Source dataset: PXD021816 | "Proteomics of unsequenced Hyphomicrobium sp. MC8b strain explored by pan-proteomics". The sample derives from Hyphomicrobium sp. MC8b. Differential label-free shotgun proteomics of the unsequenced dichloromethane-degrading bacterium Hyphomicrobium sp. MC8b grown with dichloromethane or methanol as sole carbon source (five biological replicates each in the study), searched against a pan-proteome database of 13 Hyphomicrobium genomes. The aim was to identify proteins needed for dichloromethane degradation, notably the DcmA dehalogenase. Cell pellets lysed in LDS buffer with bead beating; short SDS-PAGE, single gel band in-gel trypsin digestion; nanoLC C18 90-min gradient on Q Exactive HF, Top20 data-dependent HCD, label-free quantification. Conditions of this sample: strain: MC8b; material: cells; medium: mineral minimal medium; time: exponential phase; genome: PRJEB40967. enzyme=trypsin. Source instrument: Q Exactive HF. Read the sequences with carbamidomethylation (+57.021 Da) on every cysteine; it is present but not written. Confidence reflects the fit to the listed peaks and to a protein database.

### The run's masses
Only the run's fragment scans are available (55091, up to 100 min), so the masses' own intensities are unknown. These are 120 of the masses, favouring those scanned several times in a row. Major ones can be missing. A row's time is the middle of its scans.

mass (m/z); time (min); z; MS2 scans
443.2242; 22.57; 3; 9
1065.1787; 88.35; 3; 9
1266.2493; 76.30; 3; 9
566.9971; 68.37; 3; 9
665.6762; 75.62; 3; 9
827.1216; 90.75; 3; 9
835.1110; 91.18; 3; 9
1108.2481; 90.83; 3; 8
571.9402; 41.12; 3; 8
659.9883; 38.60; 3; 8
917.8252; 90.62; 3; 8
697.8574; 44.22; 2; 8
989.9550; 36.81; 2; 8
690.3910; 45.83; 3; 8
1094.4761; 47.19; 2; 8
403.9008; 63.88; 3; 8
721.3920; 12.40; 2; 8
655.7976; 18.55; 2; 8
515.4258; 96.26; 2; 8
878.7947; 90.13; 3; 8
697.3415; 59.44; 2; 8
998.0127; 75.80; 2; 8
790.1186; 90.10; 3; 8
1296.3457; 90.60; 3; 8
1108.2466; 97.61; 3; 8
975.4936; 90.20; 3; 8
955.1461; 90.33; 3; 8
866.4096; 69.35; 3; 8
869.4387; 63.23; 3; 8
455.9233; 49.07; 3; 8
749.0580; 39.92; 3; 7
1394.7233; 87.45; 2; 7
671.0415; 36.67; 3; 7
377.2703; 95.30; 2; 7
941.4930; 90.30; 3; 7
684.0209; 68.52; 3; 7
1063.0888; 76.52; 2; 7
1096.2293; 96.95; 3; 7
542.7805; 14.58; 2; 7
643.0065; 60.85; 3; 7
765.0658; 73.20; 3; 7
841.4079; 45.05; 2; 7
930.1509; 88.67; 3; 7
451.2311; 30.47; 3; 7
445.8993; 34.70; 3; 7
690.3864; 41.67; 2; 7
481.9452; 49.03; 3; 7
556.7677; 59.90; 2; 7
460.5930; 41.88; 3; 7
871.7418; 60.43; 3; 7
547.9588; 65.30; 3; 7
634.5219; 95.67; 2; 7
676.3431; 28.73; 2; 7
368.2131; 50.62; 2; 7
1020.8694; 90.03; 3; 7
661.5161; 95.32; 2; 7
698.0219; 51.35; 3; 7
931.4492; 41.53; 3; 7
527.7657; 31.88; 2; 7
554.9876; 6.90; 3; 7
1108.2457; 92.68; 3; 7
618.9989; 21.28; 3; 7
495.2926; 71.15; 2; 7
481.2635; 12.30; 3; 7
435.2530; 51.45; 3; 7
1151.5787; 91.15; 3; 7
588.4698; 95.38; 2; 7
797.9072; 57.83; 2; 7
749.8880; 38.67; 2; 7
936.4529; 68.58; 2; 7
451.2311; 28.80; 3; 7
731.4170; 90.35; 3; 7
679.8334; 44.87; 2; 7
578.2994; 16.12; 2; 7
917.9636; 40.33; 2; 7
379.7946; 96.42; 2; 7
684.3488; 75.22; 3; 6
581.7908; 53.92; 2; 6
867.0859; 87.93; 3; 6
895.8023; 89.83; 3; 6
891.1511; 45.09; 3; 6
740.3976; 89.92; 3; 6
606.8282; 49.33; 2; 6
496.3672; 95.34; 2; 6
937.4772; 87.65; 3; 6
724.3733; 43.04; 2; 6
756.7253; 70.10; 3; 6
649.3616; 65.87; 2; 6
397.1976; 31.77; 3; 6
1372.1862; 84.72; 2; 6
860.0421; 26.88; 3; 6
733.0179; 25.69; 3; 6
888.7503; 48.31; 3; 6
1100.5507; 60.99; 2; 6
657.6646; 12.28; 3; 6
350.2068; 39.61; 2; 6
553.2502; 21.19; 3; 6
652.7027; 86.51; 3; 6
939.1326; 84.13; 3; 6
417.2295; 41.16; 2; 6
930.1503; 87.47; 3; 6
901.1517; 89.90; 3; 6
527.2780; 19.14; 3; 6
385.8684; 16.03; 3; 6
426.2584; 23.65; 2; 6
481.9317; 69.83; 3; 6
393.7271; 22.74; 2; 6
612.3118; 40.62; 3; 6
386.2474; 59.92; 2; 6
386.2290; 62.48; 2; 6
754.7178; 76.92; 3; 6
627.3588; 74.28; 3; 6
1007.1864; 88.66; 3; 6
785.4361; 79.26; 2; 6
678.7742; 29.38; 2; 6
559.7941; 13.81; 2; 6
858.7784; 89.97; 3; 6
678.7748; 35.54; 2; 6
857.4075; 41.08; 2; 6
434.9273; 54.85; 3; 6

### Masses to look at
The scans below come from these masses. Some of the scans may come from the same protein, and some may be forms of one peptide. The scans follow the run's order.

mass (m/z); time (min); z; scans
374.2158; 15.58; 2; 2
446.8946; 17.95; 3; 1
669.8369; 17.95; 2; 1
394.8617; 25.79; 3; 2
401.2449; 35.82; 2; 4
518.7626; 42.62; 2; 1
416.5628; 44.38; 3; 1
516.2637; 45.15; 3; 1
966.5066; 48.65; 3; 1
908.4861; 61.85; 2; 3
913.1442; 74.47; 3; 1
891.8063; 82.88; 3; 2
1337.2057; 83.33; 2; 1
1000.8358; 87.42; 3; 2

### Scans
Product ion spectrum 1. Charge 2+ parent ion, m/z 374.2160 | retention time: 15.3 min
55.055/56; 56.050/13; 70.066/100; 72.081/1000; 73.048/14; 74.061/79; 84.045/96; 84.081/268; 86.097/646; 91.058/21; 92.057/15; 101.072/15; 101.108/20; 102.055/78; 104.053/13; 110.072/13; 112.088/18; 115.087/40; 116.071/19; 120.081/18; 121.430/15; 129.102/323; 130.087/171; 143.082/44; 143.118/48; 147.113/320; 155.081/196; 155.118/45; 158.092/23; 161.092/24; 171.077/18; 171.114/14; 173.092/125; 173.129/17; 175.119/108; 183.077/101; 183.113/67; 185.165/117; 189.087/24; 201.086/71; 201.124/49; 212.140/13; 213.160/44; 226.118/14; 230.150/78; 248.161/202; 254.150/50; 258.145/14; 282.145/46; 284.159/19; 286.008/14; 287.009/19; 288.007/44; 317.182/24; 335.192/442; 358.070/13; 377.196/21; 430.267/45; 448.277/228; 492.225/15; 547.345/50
Sequences that fit:
  EAVLSTK | very high, 99%
Peak annotations:
ion	m/z
immonium V	72.081
immonium L/I	86.097
y3	335.192
y1-18	129.102
y1	147.113
immonium K-17	84.081
y4	448.277
y2	248.161
y1-17	130.087
a2	173.092
int. VL-28	185.165
b2-18	183.077
immonium E-18	84.045
immonium T	74.061
a1	102.055
y2-18	230.150
b2	201.086
int. LS-18	183.113
y5	547.345
int. LS	201.124
int. AV-28	143.118
b3-18	282.145
y4-18	430.267
int. VL	213.160
int. ST-28	161.092
y3-18	317.182
int. ST	189.087
immonium K	101.108
int. ST-18	171.077
int. LS-28	173.129
int. AV	171.114

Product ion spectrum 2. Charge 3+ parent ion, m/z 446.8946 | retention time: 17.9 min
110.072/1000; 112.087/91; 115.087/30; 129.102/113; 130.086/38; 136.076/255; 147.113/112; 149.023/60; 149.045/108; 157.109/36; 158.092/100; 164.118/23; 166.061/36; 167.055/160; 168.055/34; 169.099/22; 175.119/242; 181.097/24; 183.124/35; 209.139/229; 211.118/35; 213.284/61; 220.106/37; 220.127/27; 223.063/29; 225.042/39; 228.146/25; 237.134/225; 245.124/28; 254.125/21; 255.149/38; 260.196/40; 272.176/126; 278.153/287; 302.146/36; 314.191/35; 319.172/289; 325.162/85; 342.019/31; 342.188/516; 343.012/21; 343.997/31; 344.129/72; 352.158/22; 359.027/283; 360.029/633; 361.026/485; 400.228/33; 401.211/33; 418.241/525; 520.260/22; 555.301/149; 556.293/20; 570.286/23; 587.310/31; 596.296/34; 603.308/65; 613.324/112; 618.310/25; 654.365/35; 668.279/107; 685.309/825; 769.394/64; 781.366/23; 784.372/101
Sequences that fit:
  RANPMDVHVGSR | very high, 99%
Peak annotations:
ion	m/z
immonium H	110.072
b6	685.309
y4	418.241
b3	342.188
y3	319.172
y5(2+)	278.153
y1	175.119
int. VH-28	209.139
int. VH	237.134
y5	555.301
b6-17	668.279
b7	784.372
y1-17	158.092
immonium R-17	112.087
b3-17	325.162
int. PMD	344.129
y7	769.394
y1-18	157.109
y3-17	302.146
b2-17	211.118
a3	314.191
y6	654.365
y4-17	401.211
y4-18	400.228
y2-17	245.124
b4(2+)	220.127
b2	228.146
b5	570.286

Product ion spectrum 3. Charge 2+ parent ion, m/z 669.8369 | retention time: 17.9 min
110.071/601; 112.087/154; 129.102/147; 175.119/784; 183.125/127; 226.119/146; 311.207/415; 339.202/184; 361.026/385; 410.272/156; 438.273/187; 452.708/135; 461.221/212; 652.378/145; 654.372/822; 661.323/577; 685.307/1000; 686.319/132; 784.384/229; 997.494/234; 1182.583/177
Same neutral mass as scan 2, in a different charge state and at about the same time. Shared peaks include that scan's b6, b7, y1 and y6.
Sequences that fit:
  RANPMDVHVGSR | very high, 99%
Peak annotations:
ion	m/z
b6	685.307
y6	654.372
y1	175.119
immonium H	110.071
p-17(2+)	661.323
y9	997.494
b7	784.384
b8(2+)	461.221
y11	1182.583
immonium R-17	112.087
b8-17(2+)	452.708

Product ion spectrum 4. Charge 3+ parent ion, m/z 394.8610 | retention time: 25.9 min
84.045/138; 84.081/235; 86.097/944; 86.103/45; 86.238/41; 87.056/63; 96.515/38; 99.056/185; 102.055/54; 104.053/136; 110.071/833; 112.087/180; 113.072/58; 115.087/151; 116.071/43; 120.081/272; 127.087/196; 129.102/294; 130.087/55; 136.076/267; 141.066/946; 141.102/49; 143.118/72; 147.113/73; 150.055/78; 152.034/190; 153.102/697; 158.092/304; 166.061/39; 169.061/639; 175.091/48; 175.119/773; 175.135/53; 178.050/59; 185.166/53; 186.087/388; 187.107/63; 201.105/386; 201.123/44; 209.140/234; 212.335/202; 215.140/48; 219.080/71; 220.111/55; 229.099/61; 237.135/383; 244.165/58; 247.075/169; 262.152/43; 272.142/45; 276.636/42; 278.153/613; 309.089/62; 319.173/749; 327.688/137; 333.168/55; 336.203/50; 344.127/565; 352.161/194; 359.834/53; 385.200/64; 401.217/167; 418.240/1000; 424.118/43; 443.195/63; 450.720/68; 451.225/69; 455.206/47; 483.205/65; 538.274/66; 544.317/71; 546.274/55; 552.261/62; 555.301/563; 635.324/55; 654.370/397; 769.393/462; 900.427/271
Compared with scan 2, this peptide measures about 156.10 Da lighter. Shared peaks include scan 2's y1, y3, y4, y5, y5(2+), y6 and y7. Moved by the same mass: that scan's b3 to 186.087 (b2 here).
Sequences that fit:
  ANPMDVHVGSR | very high, 99%
Peak annotations:
ion	m/z
y4	418.240
immonium H	110.071
y1	175.119
y3	319.173
b2-17	169.061
y5(2+)	278.153
int. PMD	344.127
y5	555.301
y7	769.393
y6	654.370
b2	186.087
int. PM-28	201.105
int. VH	237.135
a2	158.092
y8	900.427
int. VH-28	209.140
int. DVH	352.161
immonium R-17	112.087
int. MD	247.075
y4-17	401.217
y6(2+)	327.688
immonium M	104.053
int. MD-28	219.080
y8(2+) M+1	451.225
y8(2+)	450.720
y5-17	538.274
int. MDVH	483.205
y7(2+)	385.200
immonium N	87.056
int. PMDV	443.195
int. PM	229.099
y9(3+)	333.168
int. VHV	336.203
y2	262.152

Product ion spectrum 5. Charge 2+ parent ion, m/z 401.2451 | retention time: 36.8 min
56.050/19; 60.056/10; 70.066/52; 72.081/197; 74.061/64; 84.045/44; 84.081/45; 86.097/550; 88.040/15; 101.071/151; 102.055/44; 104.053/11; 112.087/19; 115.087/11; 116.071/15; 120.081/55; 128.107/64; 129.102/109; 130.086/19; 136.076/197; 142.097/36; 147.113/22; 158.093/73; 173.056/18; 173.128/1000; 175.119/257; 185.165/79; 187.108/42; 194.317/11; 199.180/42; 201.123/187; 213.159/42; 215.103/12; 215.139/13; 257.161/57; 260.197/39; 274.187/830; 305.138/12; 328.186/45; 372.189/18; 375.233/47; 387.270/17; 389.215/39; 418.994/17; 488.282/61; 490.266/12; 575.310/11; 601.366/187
Sequences that fit:
  SIVDLVR | moderate, 80%
Peak annotations:
ion	m/z
a2	173.128
y2	274.187
immonium L/I	86.097
y1	175.119
immonium V	72.081
b2	201.123
y5	601.366
int. IV-28	185.165
y1-17	158.093
y2-17	257.161
int. IVD	328.186
int. IV	213.159
int. VD-28	187.108
immonium R-17	112.087
y3	387.270
immonium D	88.040
int. VD	215.103

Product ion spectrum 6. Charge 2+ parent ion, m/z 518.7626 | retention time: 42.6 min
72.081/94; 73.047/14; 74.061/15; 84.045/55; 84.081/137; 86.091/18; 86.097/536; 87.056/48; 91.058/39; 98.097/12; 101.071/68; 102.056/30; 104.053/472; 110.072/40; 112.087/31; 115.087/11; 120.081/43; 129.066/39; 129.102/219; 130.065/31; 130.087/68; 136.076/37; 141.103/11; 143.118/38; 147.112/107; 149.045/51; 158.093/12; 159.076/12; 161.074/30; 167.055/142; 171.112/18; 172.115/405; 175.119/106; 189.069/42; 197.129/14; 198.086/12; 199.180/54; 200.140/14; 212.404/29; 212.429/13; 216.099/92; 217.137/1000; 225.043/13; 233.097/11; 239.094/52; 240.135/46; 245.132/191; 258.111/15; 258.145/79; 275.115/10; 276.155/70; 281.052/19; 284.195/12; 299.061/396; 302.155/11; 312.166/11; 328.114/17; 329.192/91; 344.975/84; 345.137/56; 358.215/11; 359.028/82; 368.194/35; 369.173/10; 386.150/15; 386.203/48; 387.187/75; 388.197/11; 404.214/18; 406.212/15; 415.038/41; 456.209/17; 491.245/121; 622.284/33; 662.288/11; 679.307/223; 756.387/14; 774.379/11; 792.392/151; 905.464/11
Sequences that fit:
  MLLGMSQEK | very high, 99%
Peak annotations:
ion	m/z
a2	217.137
immonium L/I	86.097
immonium M	104.053
y6	679.307
y1-18	129.102
b2	245.132
y7	792.392
immonium K-17	84.081
y4	491.245
y1	147.112
int. SQ	216.099
y2-18	258.145
y3-17	387.187
y2	276.155
y1-17	130.087
immonium Q	101.071
int. SQE	345.137
immonium E-18	84.045
y3-18	386.203
int. GM	189.069
int. LG-28	143.118
y5	622.284
immonium E	102.056
int. GM-28	161.074
y3	404.214
int. LG	171.112
int. QE	258.111
int. SQ-18	198.086
int. LLG	284.195
int. LGM	302.155
y7-18	774.379
b3	358.215

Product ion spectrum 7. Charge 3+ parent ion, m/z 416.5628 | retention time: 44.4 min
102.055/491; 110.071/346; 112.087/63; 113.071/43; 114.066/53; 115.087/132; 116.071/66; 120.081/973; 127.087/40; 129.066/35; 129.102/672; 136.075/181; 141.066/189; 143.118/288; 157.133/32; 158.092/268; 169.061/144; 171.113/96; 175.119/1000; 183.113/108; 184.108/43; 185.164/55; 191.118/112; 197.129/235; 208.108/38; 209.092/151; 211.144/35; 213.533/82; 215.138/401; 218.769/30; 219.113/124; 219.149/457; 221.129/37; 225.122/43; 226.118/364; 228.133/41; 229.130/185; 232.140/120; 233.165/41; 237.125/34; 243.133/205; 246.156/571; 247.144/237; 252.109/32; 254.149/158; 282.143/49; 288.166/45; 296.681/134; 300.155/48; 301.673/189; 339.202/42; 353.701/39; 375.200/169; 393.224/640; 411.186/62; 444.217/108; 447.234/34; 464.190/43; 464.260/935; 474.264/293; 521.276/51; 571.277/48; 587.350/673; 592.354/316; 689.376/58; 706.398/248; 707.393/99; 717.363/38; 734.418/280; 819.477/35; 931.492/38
Sequences that fit:
  EGLELNKAFAR | very high, 99%
Peak annotations:
ion	m/z
y1	175.119
immonium F	120.081
y4	464.260
y3	393.224
y2	246.156
a1	102.055
int. LE-28	215.138
y5	592.354
int. GL-28	143.118
y1-17	158.092
y6	706.398
int. LE	243.133
y2-17	229.130
b2-18	169.061
y5(2+)	296.681
int. AF	219.113
int. AF-28	191.118
int. GL	171.113
immonium R-17	112.087
b4-18	411.186
y6-17	689.376
b3-18	282.143
b3	300.155
y5-17(2+)	288.166
int. LE-18	225.122
int. LN	228.133
y6(2+)	353.701
y8-17	931.492
y7	819.477
y4-17	447.234

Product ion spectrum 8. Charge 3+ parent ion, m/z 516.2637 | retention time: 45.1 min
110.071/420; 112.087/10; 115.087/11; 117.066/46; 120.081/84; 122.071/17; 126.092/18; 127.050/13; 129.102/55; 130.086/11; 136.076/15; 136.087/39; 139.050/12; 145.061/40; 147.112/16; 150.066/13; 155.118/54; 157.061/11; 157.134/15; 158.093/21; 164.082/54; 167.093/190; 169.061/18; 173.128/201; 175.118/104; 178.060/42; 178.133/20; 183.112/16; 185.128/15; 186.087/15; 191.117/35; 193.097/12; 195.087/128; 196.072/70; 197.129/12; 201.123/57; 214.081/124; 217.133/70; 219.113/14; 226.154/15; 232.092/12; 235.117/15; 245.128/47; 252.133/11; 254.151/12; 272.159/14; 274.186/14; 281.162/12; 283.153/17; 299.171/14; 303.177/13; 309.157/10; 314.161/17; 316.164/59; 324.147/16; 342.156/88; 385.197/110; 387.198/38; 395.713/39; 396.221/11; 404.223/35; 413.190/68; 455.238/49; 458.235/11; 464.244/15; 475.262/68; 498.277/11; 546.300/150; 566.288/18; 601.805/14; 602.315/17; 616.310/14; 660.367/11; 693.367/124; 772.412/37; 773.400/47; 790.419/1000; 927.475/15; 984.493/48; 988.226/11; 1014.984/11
Sequences that fit:
  GSSLAFGHPFAATGAR | very high, 99%
Peak annotations:
ion	m/z
y8	790.419
immonium H	110.071
int. SL-28	173.128
int. GH-28	167.093
y6	546.300
int. GH	195.087
y7	693.367
b3-18	214.081
y1	175.118
int. FGH	342.156
immonium F	120.081
int. PF-28	217.133
y5	475.262
int. AFGH	413.190
int. PFA	316.164
int. SL	201.123
y9-18(2+)	455.238
y10	984.493
int. PF	245.128
y8-17	773.400
a2	117.066
b2	145.061
y8(2+)	395.713
y4-17	387.198
y8-18	772.412
int. AF-28	191.117
y4	404.223
y1-17	158.093
y11(2+)	566.288
int. SL-18	183.112
int. LA-28	157.134
int. LA	185.128
y9	927.475
y9(2+)	464.244
int. HP	235.117
int. AF	219.113
y12(2+)	601.805
int. SLA	272.159
y3	303.177
b2-18	127.050
b3	232.092
int. SLA-18	254.151
y5-17	458.235
immonium R-17	112.087

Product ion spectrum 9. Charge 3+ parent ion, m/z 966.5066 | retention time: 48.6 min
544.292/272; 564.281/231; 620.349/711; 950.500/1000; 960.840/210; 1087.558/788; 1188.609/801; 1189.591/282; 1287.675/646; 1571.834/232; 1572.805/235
Sequences that fit:
  FGLKGQ[Deamidated]HIDEVVGGAVVTHSKDFNLAR isolated at M+2 | very low, 35%
  FGLKGQHIDEVVGGAVVTHSKDFNLAR isolated at M+3 | very low, 25%
Deamidation and a 13C precursor both add about 1 Da.
Peak annotations for the first candidate:
ion	m/z
y8	950.500
y10	1188.609
y9	1087.558
y5	620.349
y11	1287.675
y15	1571.834

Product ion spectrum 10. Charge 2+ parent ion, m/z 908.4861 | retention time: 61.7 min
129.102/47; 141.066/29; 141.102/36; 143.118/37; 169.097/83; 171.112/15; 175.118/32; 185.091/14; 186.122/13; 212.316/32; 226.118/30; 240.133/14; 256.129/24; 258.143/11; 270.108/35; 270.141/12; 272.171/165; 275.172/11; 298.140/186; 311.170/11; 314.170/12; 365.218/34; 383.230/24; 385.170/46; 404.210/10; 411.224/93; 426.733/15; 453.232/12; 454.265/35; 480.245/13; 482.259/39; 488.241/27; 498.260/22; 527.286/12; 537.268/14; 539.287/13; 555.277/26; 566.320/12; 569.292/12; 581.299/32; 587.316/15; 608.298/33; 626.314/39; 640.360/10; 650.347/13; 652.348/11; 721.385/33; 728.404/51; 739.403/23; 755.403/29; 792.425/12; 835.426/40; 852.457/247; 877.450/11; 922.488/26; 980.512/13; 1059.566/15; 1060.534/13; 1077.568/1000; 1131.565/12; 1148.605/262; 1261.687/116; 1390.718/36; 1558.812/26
Sequences that fit:
  GLSPAELAPQPPSVAEPR | very high, 99%
Peak annotations:
ion	m/z
y10	1077.568
y11	1148.605
y8	852.457
int. PAE	298.140
y2	272.171
y12	1261.687
int. PAEL	411.224
int. PA	169.097
int. SPAE	385.170
y8-17	835.426
int. PAELA	482.259
a2	143.118
y13	1390.718
int. PA-28	141.102
b8-18	721.385
y1	175.118
int. PQ	226.118
y7	755.403
b6	555.277
y15	1558.812
int. SPA	256.129
b8	739.403
y10-18	1059.566
b2	171.112
b3-18	240.133
int. SP	185.091
b6-18	537.268
y9	980.512
y10(2+)	539.287
b7-18	650.347
y10-17	1060.534
int. AEL	314.170
y11-17	1131.565
b3	258.143

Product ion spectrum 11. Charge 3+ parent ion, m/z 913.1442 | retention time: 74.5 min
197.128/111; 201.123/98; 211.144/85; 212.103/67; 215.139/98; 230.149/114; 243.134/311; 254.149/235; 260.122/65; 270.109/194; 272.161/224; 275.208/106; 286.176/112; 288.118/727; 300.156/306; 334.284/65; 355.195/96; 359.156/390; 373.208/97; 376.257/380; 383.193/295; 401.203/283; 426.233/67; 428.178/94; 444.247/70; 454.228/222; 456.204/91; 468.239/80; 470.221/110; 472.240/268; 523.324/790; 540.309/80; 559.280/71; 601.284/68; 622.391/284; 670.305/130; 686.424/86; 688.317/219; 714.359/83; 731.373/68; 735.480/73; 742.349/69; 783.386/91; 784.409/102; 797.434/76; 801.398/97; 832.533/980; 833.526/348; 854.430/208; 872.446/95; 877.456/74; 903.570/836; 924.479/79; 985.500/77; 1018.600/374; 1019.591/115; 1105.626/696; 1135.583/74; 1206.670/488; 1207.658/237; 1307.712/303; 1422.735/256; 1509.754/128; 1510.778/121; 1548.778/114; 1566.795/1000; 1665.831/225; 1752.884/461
Sequences that fit:
  IATGEIESAISVGSDTTSDAPIVFSK[Methyl]K | moderate, 70%
  IATGEIESAISVGSDTTSDAPIVFSKK[Methyl] | very low, 5%
Localization is not certain.
Peak annotations for the first candidate:
ion	m/z
y15	1566.795
y7	832.533
y8	903.570
y4	523.324
int. TGE	288.118
y10	1105.626
y11	1206.670
y17	1752.884
int. ATGE	359.156
y3	376.257
y9	1018.600
int. EI	243.134
int. GEI	300.156
y12	1307.712
y5	622.391
int. TGEI	401.203
b5	472.240
y13	1422.735
int. SAI-18	254.149
int. SAI	272.161
b5-18	454.228
b9-18	854.430
int. TGE-18	270.109
y14	1509.754
y15-18	1548.778
int. SK[Methyl]	230.149
b3	286.176
int. IS	201.123
int. EI-28	215.139
b8	801.398
b9	872.446
b8-18	783.386
int. PIVFSK[Methyl]	686.424
int. PI	211.144
b7	714.359
y18-18(2+)	924.479
y6	735.480
a5	444.247

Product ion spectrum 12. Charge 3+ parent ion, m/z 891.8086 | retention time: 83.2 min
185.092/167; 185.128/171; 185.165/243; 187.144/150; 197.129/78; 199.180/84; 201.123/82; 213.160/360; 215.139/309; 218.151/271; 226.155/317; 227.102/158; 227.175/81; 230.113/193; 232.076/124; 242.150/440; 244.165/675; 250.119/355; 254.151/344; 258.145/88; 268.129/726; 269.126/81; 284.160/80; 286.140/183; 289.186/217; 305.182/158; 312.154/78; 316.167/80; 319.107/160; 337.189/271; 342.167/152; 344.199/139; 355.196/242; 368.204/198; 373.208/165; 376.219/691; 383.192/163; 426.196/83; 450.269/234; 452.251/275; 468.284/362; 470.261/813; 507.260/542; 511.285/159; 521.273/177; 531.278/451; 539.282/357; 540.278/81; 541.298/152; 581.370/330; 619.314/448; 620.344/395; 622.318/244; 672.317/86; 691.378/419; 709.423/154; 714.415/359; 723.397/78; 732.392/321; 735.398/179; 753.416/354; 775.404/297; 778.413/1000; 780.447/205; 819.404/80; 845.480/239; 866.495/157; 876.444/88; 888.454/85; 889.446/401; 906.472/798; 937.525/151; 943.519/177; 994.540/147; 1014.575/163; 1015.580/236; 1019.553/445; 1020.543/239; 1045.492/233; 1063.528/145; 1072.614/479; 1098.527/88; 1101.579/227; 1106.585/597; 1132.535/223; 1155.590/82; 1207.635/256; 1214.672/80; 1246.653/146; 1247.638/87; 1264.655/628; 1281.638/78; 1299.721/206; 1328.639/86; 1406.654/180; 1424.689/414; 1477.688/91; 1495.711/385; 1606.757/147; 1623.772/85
Sequences that fit:
  LAPSTPGVTLIQACGTSLQSALMSAAK | high, 90%
Peak annotations:
ion	m/z
y8	778.413
b5	470.261
y9	906.472
int. PST-18	268.129
y4	376.219
y13	1264.655
y11	1106.585
y5	507.260
y10	1019.553
y7	691.378
y14	1424.689
y9-17	889.446
y6	620.344
y15	1495.711
int. PGVTL	468.284
int. PSTPGV	539.282
int. PGV	254.151
b5-18	452.251
y7-18(2+)	337.189
y2	218.151
y12	1207.635
int. TPGV	355.196
y3	289.186
int. SAA	230.113
int. PST	286.140
b2	185.128
int. PSTP	383.192
int. CGT	319.107
b10	937.525
y16-17	1606.757
y13-18	1246.653
int. GVT	258.145
y13-17	1247.638
y9-18	888.454
y16	1623.772
y2-17	201.123
int. ALM	316.167
b8	723.397

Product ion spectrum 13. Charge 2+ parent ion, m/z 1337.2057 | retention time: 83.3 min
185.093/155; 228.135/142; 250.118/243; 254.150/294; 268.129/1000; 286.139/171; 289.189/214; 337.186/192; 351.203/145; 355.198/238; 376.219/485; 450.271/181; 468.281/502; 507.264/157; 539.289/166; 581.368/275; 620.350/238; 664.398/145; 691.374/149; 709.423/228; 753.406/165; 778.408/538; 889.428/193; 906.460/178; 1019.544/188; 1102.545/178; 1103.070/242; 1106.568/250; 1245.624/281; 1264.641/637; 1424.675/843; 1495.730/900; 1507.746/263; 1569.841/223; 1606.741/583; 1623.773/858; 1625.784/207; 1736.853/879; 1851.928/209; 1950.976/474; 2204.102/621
Same neutral mass as scan 12, in a different charge state and at about the same time. Recurring here: that scan's y8, y9, y10, y11, y13, y14, y15 and y16.
Sequences that fit:
  LAPSTPGVTLIQACGTSLQSALMSAAK | very high, 99%
Peak annotations:
ion	m/z
int. PST-18	268.129
y15	1495.730
y17	1736.853
y16	1623.773
y14	1424.675
y13	1264.641
y22	2204.102
y16-17	1606.741
y8	778.408
int. PGVTL	468.281
y4	376.219
y19	1950.976
int. PGV	254.150
y11	1106.568
y6	620.350
y3	289.189
y9-17	889.428
y10	1019.544
y9	906.460
y22(2+)	1102.545
int. PST	286.139
y5	507.264
y7	691.374
b4-18	351.203

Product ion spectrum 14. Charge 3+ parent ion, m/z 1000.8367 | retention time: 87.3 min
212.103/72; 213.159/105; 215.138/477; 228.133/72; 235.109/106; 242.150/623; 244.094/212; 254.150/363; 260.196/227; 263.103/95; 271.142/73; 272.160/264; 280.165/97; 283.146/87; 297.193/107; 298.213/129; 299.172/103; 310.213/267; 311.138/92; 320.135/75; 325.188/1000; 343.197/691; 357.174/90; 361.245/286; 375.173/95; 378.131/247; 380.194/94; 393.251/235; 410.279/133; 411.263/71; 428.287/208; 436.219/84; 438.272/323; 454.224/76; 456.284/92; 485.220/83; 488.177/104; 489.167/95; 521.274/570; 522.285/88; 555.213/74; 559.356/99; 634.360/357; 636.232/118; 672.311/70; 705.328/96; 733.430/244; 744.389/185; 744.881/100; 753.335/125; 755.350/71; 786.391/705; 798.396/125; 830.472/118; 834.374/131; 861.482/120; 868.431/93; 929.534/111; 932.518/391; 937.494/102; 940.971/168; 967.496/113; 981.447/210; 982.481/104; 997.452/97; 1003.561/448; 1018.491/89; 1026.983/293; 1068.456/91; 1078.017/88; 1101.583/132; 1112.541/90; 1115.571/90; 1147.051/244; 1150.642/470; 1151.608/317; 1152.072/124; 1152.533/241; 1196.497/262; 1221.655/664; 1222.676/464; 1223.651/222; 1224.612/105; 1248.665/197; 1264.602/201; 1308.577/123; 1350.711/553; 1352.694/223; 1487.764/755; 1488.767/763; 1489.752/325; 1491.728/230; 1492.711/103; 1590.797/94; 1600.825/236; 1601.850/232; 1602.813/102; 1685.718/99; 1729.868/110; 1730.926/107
Sequences that fit:
  AGLTLQDFDFYELHEAFAAQVLCTLK | moderate, 80%
  AGLTLQDFDFYEIHEAFAAQVLCTLK | very low, 20%
These differ only by I and L, which have the same mass.
Peak annotations for the first candidate:
ion	m/z
b4-18	325.188
y13 M+1	1488.767
y13	1487.764
b4	343.197
y11	1221.655
b3	242.150
y4	521.274
y12	1350.711
int. LT	215.138
y10	1150.642
y9	1003.561
y8	932.518
int. GLT-18	254.150
y5	634.360
b5-18	438.272
y3	361.245
int. GLT	272.160
int. DFD	378.131
y6	733.430
y14	1600.825
y2	260.196
int. QD	244.094
a5	428.287
y21-17(2+)	1264.602
y13(2+)	744.389
y7	861.482
y15	1729.868
int. DF-28	235.109
int. VL	213.159
int. AQV	299.172
int. DF	263.103
int. ELH	380.194
int. FY	311.138
b5	456.284
int. LQD	357.174
y18(2+)	1078.017
int. FY-28	283.146
int. AAQ	271.142
int. QV	228.133

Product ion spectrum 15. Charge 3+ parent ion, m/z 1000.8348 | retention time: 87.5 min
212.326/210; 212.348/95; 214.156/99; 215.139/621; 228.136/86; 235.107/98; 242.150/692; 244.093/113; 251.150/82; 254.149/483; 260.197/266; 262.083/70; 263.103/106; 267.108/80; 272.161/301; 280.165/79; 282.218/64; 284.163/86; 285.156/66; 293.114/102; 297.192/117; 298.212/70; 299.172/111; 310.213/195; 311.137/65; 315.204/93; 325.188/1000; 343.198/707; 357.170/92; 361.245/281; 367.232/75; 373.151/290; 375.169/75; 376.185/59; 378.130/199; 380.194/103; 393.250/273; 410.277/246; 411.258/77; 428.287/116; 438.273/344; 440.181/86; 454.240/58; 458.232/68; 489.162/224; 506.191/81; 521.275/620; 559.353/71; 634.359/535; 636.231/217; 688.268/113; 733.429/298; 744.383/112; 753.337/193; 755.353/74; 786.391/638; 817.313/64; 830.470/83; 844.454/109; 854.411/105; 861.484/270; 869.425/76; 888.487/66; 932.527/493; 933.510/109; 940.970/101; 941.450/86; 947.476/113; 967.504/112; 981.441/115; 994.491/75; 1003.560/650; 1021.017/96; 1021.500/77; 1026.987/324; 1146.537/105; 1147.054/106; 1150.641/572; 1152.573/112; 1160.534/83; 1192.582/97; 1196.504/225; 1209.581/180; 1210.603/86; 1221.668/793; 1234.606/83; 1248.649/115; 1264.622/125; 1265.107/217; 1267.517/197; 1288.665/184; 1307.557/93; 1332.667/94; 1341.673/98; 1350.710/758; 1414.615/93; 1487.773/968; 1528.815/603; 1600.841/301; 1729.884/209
Sequences that fit:
  AGLTLQDFDFYELHEAFAAQVLCTLK | moderate, 80%
  AGLTLQDFDFYEIHEAFAAQVLCTLK | very low, 20%
These differ only by I and L, which have the same mass.
Peak annotations for the first candidate:
ion	m/z
b4-18	325.188
y13	1487.773
y11	1221.668
y12	1350.710
b4	343.198
b3	242.150
y9	1003.560
int. LT	215.139
y4	521.275
y5	634.359
y8	932.527
int. GLT-18	254.149
b5-18	438.273
int. GLT	272.161
y14	1600.841
y6	733.429
y3	361.245
y7	861.484
y2	260.197
y15	1729.884
int. DFD	378.130
int. QD	244.093
y13(2+)	744.383
int. AQV	299.172
y7-17	844.454
int. DF	263.103
int. ELH	380.194
int. YE	293.114
a3	214.156
int. DF-28	235.107
a4	315.204
int. QV	228.136
int. FYE	440.181
int. LH	251.150
int. QDFD	506.191
int. HE	267.108
int. LCT	375.169
int. CT	262.083
int. FY	311.137

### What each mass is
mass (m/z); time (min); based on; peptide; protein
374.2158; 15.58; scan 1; EAVLSTK; Acetyl-CoA C-acetyltransferase (A0A1I7NWQ4)
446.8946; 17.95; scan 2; RANPMDVHVGSR; Transcriptional regulator, contains XRE-family HTH domain (A0A1I7NTL3)
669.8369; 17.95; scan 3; RANPMDVHVGSR; Transcriptional regulator, contains XRE-family HTH domain (A0A1I7NTL3)
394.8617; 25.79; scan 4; ANPMDVHVGSR; Transcriptional regulator, contains XRE-family HTH domain (A0A1I7NTL3)
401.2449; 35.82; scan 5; SIVDLVR (uncertain); Transcriptional regulator, contains XRE-family HTH domain (A0A1I7NTL3), if the peptide is right
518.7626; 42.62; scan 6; MLLGMSQEK; Transcriptional regulator, contains XRE-family HTH domain (A0A1I7NTL3)
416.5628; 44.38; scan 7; EGLELNKAFAR; Transcriptional regulator, contains XRE-family HTH domain (A0A1I7NTL3)
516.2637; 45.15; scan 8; GSSLAFGHPFAATGAR; Acetyl-CoA C-acetyltransferase (A0A1I7NWQ4)
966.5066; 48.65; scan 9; FGLKGQ[Deamidated]HIDEVVGGAVVTHSKDFNLAR isolated at M+2 (only a guess); Acetyl-CoA C-acetyltransferase (A0A1I7NWQ4), if the peptide is right
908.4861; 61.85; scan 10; GLSPAELAPQPPSVAEPR; Acetyl-CoA C-acetyltransferase (A0A1I7NWQ4)
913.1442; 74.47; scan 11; IATGEIESAISVGSDTTSDAPIVFSK[Methyl]K (uncertain); Acetyl-CoA C-acetyltransferase (A0A1I7NWQ4), if the peptide is right
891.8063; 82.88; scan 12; LAPSTPGVTLIQACGTSLQSALMSAAK; Acetyl-CoA C-acetyltransferase (A0A1I7NWQ4)
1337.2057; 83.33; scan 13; LAPSTPGVTLIQACGTSLQSALMSAAK; Acetyl-CoA C-acetyltransferase (A0A1I7NWQ4)
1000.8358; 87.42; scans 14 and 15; AGLTLQDFDFYELHEAFAAQVLCTLK (I or L uncertain); Acetyl-CoA C-acetyltransferase (A0A1I7NWQ4)

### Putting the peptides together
- Scans 1, 8, 10, 12, 13, 14 and 15: 5 peptides of Acetyl-CoA C-acetyltransferase (SAMN04488557_4120, A0A1I7NWQ4, Hyphomicrobium facile). These scans cover residues 72-105, 155-172, 320-345 and 375-390 of its 434 residues. Scans 9 and 11 may belong here too.
- Scans 2, 3, 4, 6 and 7: 4 peptides of Transcriptional regulator, contains XRE-family HTH domain (SAMN04488557_3454, A0A1I7NTL3, Hyphomicrobium facile). These scans cover residues 22-33, 39-47 and 124-134 of its 156 residues. Scan 5 may belong here too.